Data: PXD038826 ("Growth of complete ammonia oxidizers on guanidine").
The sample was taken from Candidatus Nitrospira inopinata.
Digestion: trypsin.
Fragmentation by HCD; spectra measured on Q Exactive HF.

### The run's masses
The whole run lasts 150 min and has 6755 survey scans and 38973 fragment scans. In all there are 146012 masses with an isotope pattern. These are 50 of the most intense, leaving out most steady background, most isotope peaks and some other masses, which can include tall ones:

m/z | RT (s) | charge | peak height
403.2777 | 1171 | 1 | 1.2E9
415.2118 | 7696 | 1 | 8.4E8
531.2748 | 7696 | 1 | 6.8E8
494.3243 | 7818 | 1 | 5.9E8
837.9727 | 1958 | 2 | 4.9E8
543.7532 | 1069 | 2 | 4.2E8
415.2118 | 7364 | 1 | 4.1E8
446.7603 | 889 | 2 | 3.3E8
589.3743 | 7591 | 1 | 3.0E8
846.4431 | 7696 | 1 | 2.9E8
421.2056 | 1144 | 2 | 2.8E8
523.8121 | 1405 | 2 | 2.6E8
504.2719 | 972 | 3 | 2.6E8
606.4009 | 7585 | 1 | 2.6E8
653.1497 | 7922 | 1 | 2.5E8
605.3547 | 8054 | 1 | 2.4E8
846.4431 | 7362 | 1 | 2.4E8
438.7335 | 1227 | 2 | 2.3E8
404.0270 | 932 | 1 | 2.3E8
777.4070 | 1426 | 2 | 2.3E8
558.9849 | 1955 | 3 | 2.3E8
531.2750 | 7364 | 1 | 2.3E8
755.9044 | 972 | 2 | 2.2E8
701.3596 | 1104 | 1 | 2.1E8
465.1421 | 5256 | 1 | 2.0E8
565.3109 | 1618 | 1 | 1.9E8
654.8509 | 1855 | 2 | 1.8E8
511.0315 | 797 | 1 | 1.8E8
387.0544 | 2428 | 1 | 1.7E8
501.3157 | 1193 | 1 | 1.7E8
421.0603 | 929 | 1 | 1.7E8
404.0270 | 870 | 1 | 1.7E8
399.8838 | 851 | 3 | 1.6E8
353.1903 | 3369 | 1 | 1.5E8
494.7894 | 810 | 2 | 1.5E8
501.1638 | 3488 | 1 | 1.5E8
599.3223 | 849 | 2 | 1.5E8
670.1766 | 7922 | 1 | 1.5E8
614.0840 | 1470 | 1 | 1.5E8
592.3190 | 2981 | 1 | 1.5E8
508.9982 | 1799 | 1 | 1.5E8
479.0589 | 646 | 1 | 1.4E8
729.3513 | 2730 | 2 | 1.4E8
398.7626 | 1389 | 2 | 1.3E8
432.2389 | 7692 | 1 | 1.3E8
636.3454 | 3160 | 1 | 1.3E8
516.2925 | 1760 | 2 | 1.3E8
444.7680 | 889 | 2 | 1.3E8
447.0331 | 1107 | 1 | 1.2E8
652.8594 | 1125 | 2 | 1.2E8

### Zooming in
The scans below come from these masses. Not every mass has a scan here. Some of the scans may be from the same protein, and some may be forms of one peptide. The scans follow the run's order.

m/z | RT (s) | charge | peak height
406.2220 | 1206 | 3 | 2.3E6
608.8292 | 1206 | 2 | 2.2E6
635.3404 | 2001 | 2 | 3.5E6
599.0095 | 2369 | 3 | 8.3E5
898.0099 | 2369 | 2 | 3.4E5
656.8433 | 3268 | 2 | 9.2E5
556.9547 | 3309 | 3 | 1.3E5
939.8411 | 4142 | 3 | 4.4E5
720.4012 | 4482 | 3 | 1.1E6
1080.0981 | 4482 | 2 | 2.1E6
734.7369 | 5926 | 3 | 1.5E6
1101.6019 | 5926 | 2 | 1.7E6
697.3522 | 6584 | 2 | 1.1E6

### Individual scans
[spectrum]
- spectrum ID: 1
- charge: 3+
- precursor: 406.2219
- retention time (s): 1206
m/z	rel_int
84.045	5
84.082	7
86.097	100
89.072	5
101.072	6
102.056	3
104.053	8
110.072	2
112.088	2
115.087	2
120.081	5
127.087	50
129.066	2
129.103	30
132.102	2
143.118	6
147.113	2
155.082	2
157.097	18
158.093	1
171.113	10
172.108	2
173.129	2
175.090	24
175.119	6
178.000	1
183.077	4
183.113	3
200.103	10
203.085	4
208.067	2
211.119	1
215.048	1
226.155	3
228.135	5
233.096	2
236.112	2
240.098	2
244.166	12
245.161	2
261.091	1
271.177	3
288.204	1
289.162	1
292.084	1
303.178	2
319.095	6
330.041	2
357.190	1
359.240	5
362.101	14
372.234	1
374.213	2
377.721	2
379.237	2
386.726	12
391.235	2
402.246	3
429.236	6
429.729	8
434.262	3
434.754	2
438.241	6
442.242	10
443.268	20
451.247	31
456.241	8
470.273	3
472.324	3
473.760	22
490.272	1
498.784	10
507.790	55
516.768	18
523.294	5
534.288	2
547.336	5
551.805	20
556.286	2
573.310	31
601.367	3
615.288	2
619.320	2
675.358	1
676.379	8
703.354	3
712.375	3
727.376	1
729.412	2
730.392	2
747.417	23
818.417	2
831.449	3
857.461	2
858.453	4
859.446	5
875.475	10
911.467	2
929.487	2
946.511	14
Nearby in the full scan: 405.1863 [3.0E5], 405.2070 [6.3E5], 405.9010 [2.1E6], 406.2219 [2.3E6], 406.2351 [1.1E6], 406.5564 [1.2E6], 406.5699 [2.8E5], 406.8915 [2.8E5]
Annotation: 132.102: y1 +L | 288.204: y2 +R | 359.240: y3 +A | 472.324: y4 +L | 601.367: y5 +E | 379.237: y6^2 +R | 443.268: y7^2 +Q | 507.790: y8^2 +E | 573.310: y9^2 +M | 203.085: b2 +AM | 271.177: y2-17 | 434.262: y7-18^2 | 434.754: y7-17^2 | 498.784: y8-18^2 | 175.090: a2 | 470.273: internal RELA | 84.045: immonium E-18 | 86.097: immonium L/I | 101.072: immonium Q | 102.056: immonium E | 104.053: immonium M | 112.088: immonium R-17
Putative peptide: AMEQRELARL [99%]
Source protein: Putative Response regulator, CheY-like (NITINOP_1548, A0A0S4KVV2, Candidatus Nitrospira)
Probable co-eluting peptide: IGVAQAERFPK/3 at m/z 405.90, with 147.113: y1 | 171.113: b2 | 244.166: y2 | 391.235: y3 | 547.336: y4 | 676.379: y5 | 747.417: y6 | 875.475: y7 | 946.511: y8

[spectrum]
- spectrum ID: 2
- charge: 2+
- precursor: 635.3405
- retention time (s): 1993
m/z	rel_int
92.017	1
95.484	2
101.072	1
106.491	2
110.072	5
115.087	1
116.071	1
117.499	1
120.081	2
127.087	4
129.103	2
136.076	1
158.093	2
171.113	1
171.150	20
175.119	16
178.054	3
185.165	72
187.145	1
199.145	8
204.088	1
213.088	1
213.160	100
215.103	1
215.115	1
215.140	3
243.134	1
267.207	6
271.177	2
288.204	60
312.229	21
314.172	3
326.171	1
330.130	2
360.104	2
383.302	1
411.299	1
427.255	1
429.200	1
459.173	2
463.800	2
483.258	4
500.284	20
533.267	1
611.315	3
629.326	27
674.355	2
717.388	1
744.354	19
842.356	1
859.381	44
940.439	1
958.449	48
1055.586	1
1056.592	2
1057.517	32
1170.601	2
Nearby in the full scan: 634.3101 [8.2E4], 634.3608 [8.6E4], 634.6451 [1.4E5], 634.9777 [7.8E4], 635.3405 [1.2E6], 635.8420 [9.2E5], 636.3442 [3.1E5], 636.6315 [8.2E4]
Annotation: 175.119: y1 +R | 288.204: y2 +I | 500.284: y4 +PD | 629.326: y5 +E | 744.354: y6 +D | 859.381: y7 +D | 958.449: y8 +V | 1057.517: y9 +V | 1170.601: y10 +L | 213.160: b2 +VL | 312.229: b3 +V | 411.299: b4 +V | 158.093: y1-17 | 271.177: y2-17 | 483.258: y4-17 | 611.315: y5-18 | 842.356: y7-17 | 940.439: y8-18 | 185.165: a2 | 383.302: a4 | 171.150: internal VV-28 | 199.145: internal VV | 213.088: internal PD | 215.103: internal VD | 314.172: internal VVD | 326.171: internal PDI | 330.130: internal VDD | 360.104: internal DDE | 427.255: internal LVVD | 429.200: internal VVDD | 459.173: internal VDDE
Putative peptide: VLVVDDEPDIR [99%]
Source protein: Putative Response regulator, CheY-like (NITINOP_1548, A0A0S4KVV2, Candidatus Nitrospira)

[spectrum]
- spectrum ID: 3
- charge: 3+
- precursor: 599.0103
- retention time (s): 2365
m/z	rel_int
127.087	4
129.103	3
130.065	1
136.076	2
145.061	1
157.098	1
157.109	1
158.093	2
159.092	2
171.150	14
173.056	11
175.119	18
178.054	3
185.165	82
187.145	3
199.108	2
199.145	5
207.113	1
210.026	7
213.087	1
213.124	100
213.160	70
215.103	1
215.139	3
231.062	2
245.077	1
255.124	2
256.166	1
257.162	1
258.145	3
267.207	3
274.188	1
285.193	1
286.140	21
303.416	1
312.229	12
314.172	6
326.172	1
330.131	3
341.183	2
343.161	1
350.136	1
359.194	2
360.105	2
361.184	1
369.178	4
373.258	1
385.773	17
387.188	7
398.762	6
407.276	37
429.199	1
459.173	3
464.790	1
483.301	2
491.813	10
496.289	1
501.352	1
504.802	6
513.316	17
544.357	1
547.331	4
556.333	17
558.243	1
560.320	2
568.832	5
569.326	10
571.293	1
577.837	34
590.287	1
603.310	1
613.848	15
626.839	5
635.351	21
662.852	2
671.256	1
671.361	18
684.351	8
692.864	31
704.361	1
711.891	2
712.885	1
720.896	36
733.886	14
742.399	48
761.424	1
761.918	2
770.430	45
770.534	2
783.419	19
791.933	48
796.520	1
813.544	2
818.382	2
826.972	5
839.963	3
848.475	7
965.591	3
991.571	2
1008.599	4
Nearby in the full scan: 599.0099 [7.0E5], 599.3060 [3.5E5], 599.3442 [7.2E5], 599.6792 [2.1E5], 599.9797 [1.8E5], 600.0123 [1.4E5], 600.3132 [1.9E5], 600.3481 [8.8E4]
Compared with scan 2, this peptide measures about 525.34 Da heavier. Recurring here: that scan's b2, b3 and y1. Shifted by that mass: scan 2's y2 to 813.544 (y6 here).
Annotation: 175.119: y1 +R | 274.188: y2 +V | 373.258: y3 +V | 544.357: y4 +K(+43.01) | 813.544: y6 +IR | 407.276: y6^2 | 464.790: y7^2 +D | 513.316: y8^2 +P | 577.837: y9^2 +E | 635.351: y10^2 +D | 692.864: y11^2 +D | 742.399: y12^2 +V | 791.933: y13^2 +V | 848.475: y14^2 +L | 213.160: b2 +VL | 312.229: b3 +V | 711.891: b12^2 | 761.424: b13^2 +V | 157.109: y1-18 | 158.093: y1-17 | 257.162: y2-17 | 796.520: y6-17 | 398.762: y6-17^2 | 1008.599: y8-17 | 504.802: y8-17^2 | 568.832: y9-18^2 | 569.326: y9-17^2 | 626.839: y10-17^2 | 684.351: y11-17^2 | 733.886: y12-17^2 | 783.419: y13-17^2 | 839.963: y14-17^2 | 185.165: a2 | 171.150: internal VV-28 | 199.145: internal VV | 213.087: internal PD | 215.103: internal VD | 231.062: internal DD | 245.077: internal DE | 314.172: internal VVD | 326.172: internal PDI | 330.131: internal VDD | 360.105: internal DDE | 429.199: internal VVDD | 459.173: internal VDDE
Putative peptide: VLVVDDEPDIRK(+43.01)VVR [85%]
Source protein: Putative Response regulator, CheY-like (NITINOP_1548, A0A0S4KVV2, Candidatus Nitrospira)

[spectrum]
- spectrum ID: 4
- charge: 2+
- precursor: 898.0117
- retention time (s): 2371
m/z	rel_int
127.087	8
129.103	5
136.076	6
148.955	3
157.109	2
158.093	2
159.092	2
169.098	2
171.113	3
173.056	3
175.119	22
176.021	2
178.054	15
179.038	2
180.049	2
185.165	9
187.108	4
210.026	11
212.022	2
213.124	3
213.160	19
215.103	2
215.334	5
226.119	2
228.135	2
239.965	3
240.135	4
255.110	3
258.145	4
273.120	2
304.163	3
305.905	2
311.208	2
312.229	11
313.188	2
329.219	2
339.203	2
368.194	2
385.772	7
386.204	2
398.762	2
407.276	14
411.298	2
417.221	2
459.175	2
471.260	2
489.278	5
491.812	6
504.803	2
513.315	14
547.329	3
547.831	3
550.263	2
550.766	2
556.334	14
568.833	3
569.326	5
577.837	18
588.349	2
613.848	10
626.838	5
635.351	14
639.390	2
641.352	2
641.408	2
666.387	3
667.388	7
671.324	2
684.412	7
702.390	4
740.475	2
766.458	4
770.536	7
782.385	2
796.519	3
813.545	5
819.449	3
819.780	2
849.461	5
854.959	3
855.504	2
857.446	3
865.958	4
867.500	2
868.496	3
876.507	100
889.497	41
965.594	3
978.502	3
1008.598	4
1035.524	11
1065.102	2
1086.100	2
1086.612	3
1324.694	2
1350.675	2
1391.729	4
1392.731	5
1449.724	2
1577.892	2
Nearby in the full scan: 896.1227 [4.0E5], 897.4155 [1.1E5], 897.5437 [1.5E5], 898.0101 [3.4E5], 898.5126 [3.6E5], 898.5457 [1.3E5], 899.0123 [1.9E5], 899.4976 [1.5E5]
The same neutral mass as scan 3, at another charge and at about the same time. Shared peaks include that scan's b2, b3, y1, y6, y8^2, y9^2 and y10^2.
Annotation: 175.119: y1 +R | 813.545: y6 | 513.315: y8^2 +PD | 577.837: y9^2 +E | 635.351: y10^2 +D | 213.160: b2 +VL | 312.229: b3 +V | 411.298: b4 +V | 641.352: b6 +DD | 157.109: y1-18 | 158.093: y1-17 | 796.519: y6-17 | 1008.598: y8-17 | 504.803: y8-17^2 | 568.833: y9-18^2 | 569.326: y9-17^2 | 626.838: y10-17^2 | 185.165: a2 | 889.497: precursor-17^2 | 459.175: internal VDDE
Putative peptide: VLVVDDEPDIRK(+43.01)VVR [60%]
Source protein: Putative Response regulator, CheY-like (NITINOP_1548, A0A0S4KVV2, Candidatus Nitrospira), if the peptide is right

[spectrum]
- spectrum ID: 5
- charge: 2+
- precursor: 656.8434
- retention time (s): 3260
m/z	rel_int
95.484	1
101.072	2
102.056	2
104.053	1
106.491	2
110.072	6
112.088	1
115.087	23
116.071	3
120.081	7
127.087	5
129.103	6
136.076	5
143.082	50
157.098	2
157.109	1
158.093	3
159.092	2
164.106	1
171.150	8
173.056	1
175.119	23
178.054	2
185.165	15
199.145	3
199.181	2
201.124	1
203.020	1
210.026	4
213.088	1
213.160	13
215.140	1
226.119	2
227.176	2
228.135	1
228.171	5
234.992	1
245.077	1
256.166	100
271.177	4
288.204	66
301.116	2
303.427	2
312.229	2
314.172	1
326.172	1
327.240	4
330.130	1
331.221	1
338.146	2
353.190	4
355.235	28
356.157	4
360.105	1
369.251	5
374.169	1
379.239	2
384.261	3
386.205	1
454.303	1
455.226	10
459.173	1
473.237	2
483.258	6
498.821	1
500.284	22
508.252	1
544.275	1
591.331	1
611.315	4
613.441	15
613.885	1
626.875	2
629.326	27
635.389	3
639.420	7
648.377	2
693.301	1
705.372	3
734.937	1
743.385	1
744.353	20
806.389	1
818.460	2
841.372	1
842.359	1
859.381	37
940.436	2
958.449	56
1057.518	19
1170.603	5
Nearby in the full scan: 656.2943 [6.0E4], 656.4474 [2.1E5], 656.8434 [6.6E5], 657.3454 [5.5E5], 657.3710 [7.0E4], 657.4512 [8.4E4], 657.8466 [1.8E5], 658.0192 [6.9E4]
Against scan 2, this peptide measures about 43.01 Da heavier. Recurring here: that scan's y2, y4, y5, y6, y7, y8, y9 and y10. Shifted by that mass: scan 2's b2 to 256.166, b3 to 355.235, b4 to 454.303.
Annotation: 175.119: y1 +R | 288.204: y2 +I | 500.284: y4 +PD | 629.326: y5 +E | 744.353: y6 +D | 859.381: y7 +D | 958.449: y8 +V | 1057.518: y9 +V | 1170.603: y10 +L | 143.082: b1 +(+43.01)-V | 256.166: b2 +L | 355.235: b3 +V | 454.303: b4 +V | 157.109: y1-18 | 158.093: y1-17 | 271.177: y2-17 | 386.205: y3-17 | 483.258: y4-17 | 611.315: y5-18 | 841.372: y7-18 | 842.359: y7-17 | 940.436: y8-18 | 115.087: a1 | 228.171: a2 | 327.240: a3 | 171.150: internal VV-28 | 185.165: internal LV-28 | 199.145: internal VV | 213.088: internal PD | 213.160: internal LV | 245.077: internal DE | 312.229: internal LVV | 314.172: internal VVD | 326.172: internal PDI | 330.130: internal VDD | 360.105: internal DDE | 459.173: internal VDDE | 102.056: immonium E | 112.088: immonium R-17
Putative peptide: (+43.01)-VLVVDDEPDIR [90%]
Source protein: Putative Response regulator, CheY-like (NITINOP_1548, A0A0S4KVV2, Candidatus Nitrospira)

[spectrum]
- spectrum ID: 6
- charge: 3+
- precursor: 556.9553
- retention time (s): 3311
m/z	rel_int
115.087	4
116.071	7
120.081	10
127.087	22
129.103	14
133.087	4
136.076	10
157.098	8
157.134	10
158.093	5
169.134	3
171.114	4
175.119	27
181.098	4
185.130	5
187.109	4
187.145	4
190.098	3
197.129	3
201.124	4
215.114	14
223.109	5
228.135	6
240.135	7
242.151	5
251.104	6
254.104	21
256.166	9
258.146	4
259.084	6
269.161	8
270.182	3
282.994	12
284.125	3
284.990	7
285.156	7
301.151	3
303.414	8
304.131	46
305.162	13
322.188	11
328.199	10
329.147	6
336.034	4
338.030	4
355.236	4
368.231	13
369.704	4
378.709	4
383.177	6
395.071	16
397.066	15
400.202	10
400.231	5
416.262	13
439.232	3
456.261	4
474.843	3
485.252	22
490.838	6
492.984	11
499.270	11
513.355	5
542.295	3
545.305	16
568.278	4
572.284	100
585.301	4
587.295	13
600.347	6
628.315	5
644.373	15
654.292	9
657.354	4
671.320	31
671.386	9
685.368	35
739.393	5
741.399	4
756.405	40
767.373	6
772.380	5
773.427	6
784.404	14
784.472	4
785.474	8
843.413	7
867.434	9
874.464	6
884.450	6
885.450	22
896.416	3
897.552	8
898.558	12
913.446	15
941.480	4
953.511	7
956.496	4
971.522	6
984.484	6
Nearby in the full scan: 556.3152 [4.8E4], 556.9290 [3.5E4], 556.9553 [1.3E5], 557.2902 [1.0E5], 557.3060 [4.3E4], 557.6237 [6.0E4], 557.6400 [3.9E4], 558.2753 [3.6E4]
Annotation: 175.119: y1 +R | 322.188: y2 +F | 485.252: y3 +Y | 572.284: y4 +S | 685.368: y5 +I | 756.405: y6 +A | 378.709: y6^2 | 885.450: y7 +E | 585.301: y10^2 +NGI | 671.320: b6 | 784.404: b7 +I | 913.446: b8 +E | 984.484: b9 +A | 158.093: y1-17 | 305.162: y2-17 | 369.704: y6-18^2 | 867.434: y7-18 | 181.098: b2-64 | 383.177: b3-18 | 654.292: b6-17 | 767.373: b7-17 | 896.416: b8-17 | 157.134: internal AI-28 | 171.114: internal GI | 185.130: internal AI | 201.124: internal IS | 223.109: internal SY-28 | 251.104: internal SY | 256.166: internal K(+27.99)V | 285.156: internal NGI | 120.081: immonium F | 136.076: immonium Y
Putative peptide: M(+15.99)PK(+27.99)VNGIEAISYFR [50%]; else (+27.99)-M(+15.99)PKVNGIEAISYFR [35%]
The peaks do not settle the modification site.
Source protein: Putative Response regulator, CheY-like (NITINOP_1548, A0A0S4KVV2, Candidatus Nitrospira)

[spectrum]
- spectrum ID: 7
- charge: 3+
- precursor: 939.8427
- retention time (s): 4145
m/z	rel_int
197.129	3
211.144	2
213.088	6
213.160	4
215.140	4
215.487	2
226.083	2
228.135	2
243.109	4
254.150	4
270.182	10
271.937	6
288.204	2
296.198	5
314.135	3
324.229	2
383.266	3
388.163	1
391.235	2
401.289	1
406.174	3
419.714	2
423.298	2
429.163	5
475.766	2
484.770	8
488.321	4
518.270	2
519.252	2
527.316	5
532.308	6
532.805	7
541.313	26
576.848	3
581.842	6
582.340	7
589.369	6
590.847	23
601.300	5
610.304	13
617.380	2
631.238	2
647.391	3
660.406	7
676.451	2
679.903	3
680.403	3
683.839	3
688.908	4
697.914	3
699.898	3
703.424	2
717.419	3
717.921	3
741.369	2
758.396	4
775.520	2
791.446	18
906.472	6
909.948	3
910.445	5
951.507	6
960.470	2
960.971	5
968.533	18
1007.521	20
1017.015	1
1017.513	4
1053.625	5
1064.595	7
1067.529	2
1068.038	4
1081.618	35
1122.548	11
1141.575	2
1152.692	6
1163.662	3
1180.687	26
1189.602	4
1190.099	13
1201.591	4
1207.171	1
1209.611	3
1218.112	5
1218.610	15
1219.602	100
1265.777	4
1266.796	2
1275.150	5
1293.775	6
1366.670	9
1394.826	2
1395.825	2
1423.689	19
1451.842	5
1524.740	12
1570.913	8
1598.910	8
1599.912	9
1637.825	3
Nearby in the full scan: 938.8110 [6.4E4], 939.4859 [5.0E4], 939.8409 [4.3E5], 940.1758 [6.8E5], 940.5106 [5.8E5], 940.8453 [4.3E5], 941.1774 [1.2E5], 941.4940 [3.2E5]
Annotation: 288.204: y2 +LR | 401.289: y3 +L | 488.321: y4 +S | 589.369: y5 +T | 660.406: y6 +A | 791.446: y7 +M | 906.472: y8 +D | 1007.521: y9 +T | 1122.548: y10 +D | 1219.602: y11 +P | 610.304: y11^2 | 1366.670: y12 +F | 683.839: y12^2 | 1423.689: y13 +G | 1524.740: y14 +T | 1637.825: y15 +L | 243.109: b2 +QN | 406.174: b3 +Y | 758.396: b6 +PRV | 968.533: b8 +PL | 484.770: b8^2 | 1081.618: b9 +I | 541.313: b9^2 | 1180.687: b10 +V | 590.847: b10^2 | 1293.775: b11 +L | 647.391: b11^2 | 1394.826: b12 +T | 697.914: b12^2 | 1451.842: b13 +G | 1598.910: b14 +F | 1201.591: y11-18 | 601.300: y11-18^2 | 226.083: b2-17 | 388.163: b3-18 | 741.369: b6-17 | 419.714: b7-17^2 | 951.507: b8-17 | 475.766: b8-18^2 | 1064.595: b9-17 | 532.308: b9-18^2 | 1163.662: b10-17 | 581.842: b10-18^2 | 688.908: b12-18^2 | 717.419: b13-18^2 | 1053.625: a9 | 1152.692: a10 | 1265.777: a11 | 1570.913: a14 | 197.129: internal VP | 211.144: internal PL | 213.088: internal PD | 213.160: internal IV | 215.140: internal LT | 314.135: internal PDT | 324.229: internal PLI | 423.298: internal VPLI | 429.163: internal PDTD | 631.238: internal PDTDMA | 676.451: internal PRVPLI | 532.805: b9-18^2+i | 582.340: b10-18^2+i | 717.921: b13-18^2+i | 1395.825: b12+i | 1599.912: b14+i
Putative peptide: QNYPRVPLIVLTGFPDTDMATSLLR [98%]
Source protein: Putative Response regulator, CheY-like (NITINOP_1548, A0A0S4KVV2, Candidatus Nitrospira)

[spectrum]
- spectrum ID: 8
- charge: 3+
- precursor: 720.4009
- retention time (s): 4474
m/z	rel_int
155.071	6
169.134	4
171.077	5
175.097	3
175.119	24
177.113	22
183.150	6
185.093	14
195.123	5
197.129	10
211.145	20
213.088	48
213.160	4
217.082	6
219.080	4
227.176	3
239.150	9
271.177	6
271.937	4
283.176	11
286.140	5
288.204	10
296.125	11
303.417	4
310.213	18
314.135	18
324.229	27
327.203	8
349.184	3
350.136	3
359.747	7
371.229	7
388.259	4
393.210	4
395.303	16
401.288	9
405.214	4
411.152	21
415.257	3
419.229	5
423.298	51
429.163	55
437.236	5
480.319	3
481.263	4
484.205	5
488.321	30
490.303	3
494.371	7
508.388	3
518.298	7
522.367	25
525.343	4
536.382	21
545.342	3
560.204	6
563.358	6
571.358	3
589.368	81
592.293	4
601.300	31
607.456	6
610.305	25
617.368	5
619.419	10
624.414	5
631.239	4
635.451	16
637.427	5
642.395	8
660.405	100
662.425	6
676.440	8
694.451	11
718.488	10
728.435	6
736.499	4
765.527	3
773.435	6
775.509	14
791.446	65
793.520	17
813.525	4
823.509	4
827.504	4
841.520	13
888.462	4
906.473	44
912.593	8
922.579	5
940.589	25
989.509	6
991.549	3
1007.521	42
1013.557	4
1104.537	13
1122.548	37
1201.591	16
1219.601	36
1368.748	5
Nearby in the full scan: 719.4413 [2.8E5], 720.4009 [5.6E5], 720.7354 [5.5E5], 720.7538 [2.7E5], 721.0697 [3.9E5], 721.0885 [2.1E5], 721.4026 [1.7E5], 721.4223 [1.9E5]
Compared with scan 7, this peptide measures about 658.33 Da lighter. Shared peaks include scan 7's y5, y6, y7, y8, y9, y10, y11 and y11^2. Shifted by that mass: scan 7's b8 to 310.213 (b3 here), b9 to 423.298 (b4 here), b10 to 522.367 (b5 here), b11 to 635.451 (b6 here), b12 to 736.499 (b7 here).
Annotation: 175.119: y1 +R | 288.204: y2 +L | 401.288: y3 +L | 488.321: y4 +S | 589.368: y5 +T | 660.405: y6 +A | 791.446: y7 +M | 906.473: y8 +D | 1007.521: y9 +T | 1122.548: y10 +D | 1219.601: y11 +P | 610.305: y11^2 | 197.129: b2 +VP | 310.213: b3 +L | 423.298: b4 +I | 522.367: b5 +V | 635.451: b6 +L | 736.499: b7 +T | 793.520: b8 +G | 940.589: b9 +F | 1368.748: b13 | 271.177: y2-17 | 571.358: y5-18 | 642.395: y6-18 | 773.435: y7-18 | 888.462: y8-18 | 989.509: y9-18 | 1104.537: y10-18 | 1201.591: y11-18 | 601.300: y11-18^2 | 718.488: b7-18 | 775.509: b8-18 | 922.579: b9-18 | 169.134: a2 | 395.303: a4 | 494.371: a5 | 607.456: a6 | 765.527: a8 | 912.593: a9 | 183.150: internal PL-28 | 185.093: internal PD-28 | 211.145: internal PL | 213.088: internal PD | 213.160: internal IV | 217.082: internal DT | 227.176: internal LI | 296.125: internal PDT-18 | 314.135: internal PDT | 324.229: internal PLI | 371.229: internal VLTG | 415.257: internal TSLL | 419.229: internal LTGF | 429.163: internal PDTD | 536.382: internal PLIVL | 560.204: internal PDTDM | 631.239: internal PDTDMA | 637.427: internal PLIVLT
Putative peptide: VPLIVLTGFPDTDMATSLLR [99%]
Source protein: Putative Response regulator, CheY-like (NITINOP_1548, A0A0S4KVV2, Candidatus Nitrospira)

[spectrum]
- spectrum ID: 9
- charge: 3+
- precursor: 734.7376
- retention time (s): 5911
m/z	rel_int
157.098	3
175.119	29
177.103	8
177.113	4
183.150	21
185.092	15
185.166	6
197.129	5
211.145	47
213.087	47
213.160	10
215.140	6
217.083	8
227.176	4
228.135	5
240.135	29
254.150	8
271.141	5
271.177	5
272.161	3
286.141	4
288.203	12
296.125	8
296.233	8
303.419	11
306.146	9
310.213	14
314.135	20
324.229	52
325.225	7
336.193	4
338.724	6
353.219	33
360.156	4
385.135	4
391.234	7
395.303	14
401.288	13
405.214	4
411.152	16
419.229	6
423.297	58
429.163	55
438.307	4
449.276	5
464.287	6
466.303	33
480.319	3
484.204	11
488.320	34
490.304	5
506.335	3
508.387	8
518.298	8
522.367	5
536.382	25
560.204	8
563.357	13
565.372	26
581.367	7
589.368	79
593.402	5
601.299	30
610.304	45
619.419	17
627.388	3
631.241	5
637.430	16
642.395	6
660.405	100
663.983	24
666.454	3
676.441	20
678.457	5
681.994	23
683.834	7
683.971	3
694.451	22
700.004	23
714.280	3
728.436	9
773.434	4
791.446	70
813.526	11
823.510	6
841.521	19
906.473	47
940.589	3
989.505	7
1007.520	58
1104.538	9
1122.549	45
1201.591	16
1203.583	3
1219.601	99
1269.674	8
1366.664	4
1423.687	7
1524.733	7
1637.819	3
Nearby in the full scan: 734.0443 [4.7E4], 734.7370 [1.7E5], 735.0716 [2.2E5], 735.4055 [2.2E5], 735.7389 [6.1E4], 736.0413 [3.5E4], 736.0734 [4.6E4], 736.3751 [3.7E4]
Against scan 8, this peptide measures about 43.01 Da heavier. Shared peaks include that scan's y5, y6, y7, y8, y9, y10, y11 and y11^2. Moved by the same mass: that scan's b2 to 240.135, b3 to 353.219, b4 to 466.303, b5 to 565.372, b6 to 678.457.
Annotation: 175.119: y1 +R | 288.203: y2 +L | 401.288: y3 +L | 488.320: y4 +S | 589.368: y5 +T | 660.405: y6 +A | 791.446: y7 +M | 906.473: y8 +D | 1007.520: y9 +T | 1122.549: y10 +D | 1219.601: y11 +P | 610.304: y11^2 | 1366.664: y12 +F | 683.834: y12^2 | 1423.687: y13 +G | 1524.733: y14 +T | 1637.819: y15 +L | 240.135: b2 +(+43.01)-VP | 353.219: b3 +L | 466.303: b4 +I | 565.372: b5 +V | 678.457: b6 +L | 271.177: y2-17 | 642.395: y6-18 | 773.434: y7-18 | 989.505: y9-18 | 1104.538: y10-18 | 1201.591: y11-18 | 601.299: y11-18^2 | 325.225: a3 | 438.307: a4 | 183.150: internal PL-28 | 185.092: internal PD-28 | 185.166: internal IV-28 | 197.129: internal LT-18 | 211.145: internal PL | 213.087: internal PD | 213.160: internal IV | 215.140: internal LT | 217.083: internal DT | 227.176: internal LI | 254.150: internal LTG-18 | 272.161: internal LTG | 296.125: internal PDT-18 | 306.146: internal TGF | 314.135: internal PDT | 324.229: internal PLI | 360.156: internal FPD | 419.229: internal LTGF | 423.297: internal PLIV | 429.163: internal PDTD | 536.382: internal PLIVL | 560.204: internal PDTDM | 631.241: internal PDTDMA | 637.430: internal PLIVLT
Putative peptide: (+43.01)-VPLIVLTGFPDTDMATSLLR [60%]
Source protein: Putative Response regulator, CheY-like (NITINOP_1548, A0A0S4KVV2, Candidatus Nitrospira), if the peptide is right

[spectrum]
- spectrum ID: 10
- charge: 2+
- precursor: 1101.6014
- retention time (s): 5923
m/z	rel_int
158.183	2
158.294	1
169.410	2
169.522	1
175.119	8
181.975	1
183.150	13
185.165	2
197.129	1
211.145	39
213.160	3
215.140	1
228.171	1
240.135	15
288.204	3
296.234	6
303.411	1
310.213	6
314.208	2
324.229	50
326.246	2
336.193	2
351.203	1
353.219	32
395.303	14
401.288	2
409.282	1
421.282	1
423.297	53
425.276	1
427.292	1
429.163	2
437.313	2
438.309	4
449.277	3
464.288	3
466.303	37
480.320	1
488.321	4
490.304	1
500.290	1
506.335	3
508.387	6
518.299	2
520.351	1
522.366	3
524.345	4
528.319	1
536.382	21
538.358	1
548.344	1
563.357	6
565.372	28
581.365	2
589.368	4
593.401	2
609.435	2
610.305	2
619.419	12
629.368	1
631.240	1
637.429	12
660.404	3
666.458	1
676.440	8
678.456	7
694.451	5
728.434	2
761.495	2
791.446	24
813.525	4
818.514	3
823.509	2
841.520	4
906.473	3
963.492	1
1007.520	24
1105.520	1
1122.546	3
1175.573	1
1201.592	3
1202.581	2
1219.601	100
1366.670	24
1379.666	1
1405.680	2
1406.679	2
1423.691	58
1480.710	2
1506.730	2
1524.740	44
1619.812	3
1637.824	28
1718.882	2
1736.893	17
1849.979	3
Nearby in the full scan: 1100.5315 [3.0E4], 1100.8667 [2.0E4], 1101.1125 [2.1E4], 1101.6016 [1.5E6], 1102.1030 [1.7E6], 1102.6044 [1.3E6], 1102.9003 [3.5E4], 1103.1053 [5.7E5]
Relative to scan 8, this peptide measures about 43.01 Da heavier. Shared peaks include that scan's y5, y6, y7, y8, y9, y10, y11 and y11^2. Moved by the same mass: that scan's b2 to 240.135, b3 to 353.219, b4 to 466.303, b5 to 565.372, b6 to 678.456.
Annotation: 175.119: y1 +R | 288.204: y2 +L | 401.288: y3 +L | 488.321: y4 +S | 589.368: y5 +T | 660.404: y6 +A | 791.446: y7 +M | 906.473: y8 +D | 1007.520: y9 +T | 1122.546: y10 +D | 1219.601: y11 +P | 610.305: y11^2 | 1366.670: y12 +F | 1423.691: y13 +G | 1524.740: y14 +T | 1637.824: y15 +L | 1736.893: y16 +V | 1849.979: y17 +I | 240.135: b2 +(+43.01)-VP | 353.219: b3 +L | 466.303: b4 +I | 565.372: b5 +V | 678.456: b6 +L | 1105.520: y10-17 | 1201.592: y11-18 | 1202.581: y11-17 | 1405.680: y13-18 | 1506.730: y14-18 | 1619.812: y15-18 | 1718.882: y16-18 | 761.495: b7-18 | 818.514: b8-18 | 438.309: a4 | 183.150: internal PL-28 | 185.165: internal IV-28 | 197.129: internal LT-18 | 211.145: internal PL | 213.160: internal IV | 215.140: internal LT | 314.208: internal VLT | 324.229: internal PLI | 326.246: internal LIV | 423.297: internal PLIV | 427.292: internal IVLT | 429.163: internal PDTD | 536.382: internal PLIVL | 631.240: internal PDTDMA | 637.429: internal PLIVLT | 1406.679: y13-18+i
Putative peptide: (+43.01)-VPLIVLTGFPDTDMATSLLR [75%]
Source protein: Putative Response regulator, CheY-like (NITINOP_1548, A0A0S4KVV2, Candidatus Nitrospira), if the peptide is right

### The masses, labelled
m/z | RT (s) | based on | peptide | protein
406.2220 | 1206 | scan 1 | AMEQRELARL | Putative Response regulator, CheY-like (A0A0S4KVV2)
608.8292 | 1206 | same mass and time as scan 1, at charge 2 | AMEQRELARL | Putative Response regulator, CheY-like (A0A0S4KVV2)
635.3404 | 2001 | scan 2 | VLVVDDEPDIR | Putative Response regulator, CheY-like (A0A0S4KVV2)
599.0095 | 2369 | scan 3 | VLVVDDEPDIRK(+43.01)VVR | Putative Response regulator, CheY-like (A0A0S4KVV2)
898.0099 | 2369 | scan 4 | VLVVDDEPDIRK(+43.01)VVR (uncertain) | Putative Response regulator, CheY-like (A0A0S4KVV2), if the peptide is right
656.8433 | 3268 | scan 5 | (+43.01)-VLVVDDEPDIR | Putative Response regulator, CheY-like (A0A0S4KVV2)
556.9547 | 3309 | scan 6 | M(+15.99)PK(+27.99)VNGIEAISYFR (site uncertain) | Putative Response regulator, CheY-like (A0A0S4KVV2)
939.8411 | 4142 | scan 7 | QNYPRVPLIVLTGFPDTDMATSLLR | Putative Response regulator, CheY-like (A0A0S4KVV2)
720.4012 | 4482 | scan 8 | VPLIVLTGFPDTDMATSLLR | Putative Response regulator, CheY-like (A0A0S4KVV2)
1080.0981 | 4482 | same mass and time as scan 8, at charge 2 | VPLIVLTGFPDTDMATSLLR | Putative Response regulator, CheY-like (A0A0S4KVV2)
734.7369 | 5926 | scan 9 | (+43.01)-VPLIVLTGFPDTDMATSLLR (uncertain) | Putative Response regulator, CheY-like (A0A0S4KVV2), if the peptide is right
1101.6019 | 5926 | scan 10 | (+43.01)-VPLIVLTGFPDTDMATSLLR (uncertain) | Putative Response regulator, CheY-like (A0A0S4KVV2), if the peptide is right
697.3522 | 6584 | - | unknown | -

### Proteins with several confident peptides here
- Scans 1, 2, 3, 5, 6, 7 and 8: 6 peptides of Putative Response regulator, CheY-like (NITINOP_1548, A0A0S4KVV2, Candidatus Nitrospira). These scans cover residues 19-33, 74-112 and 135-144 of its 144 residues. Scans 4, 9 and 10 may belong here too.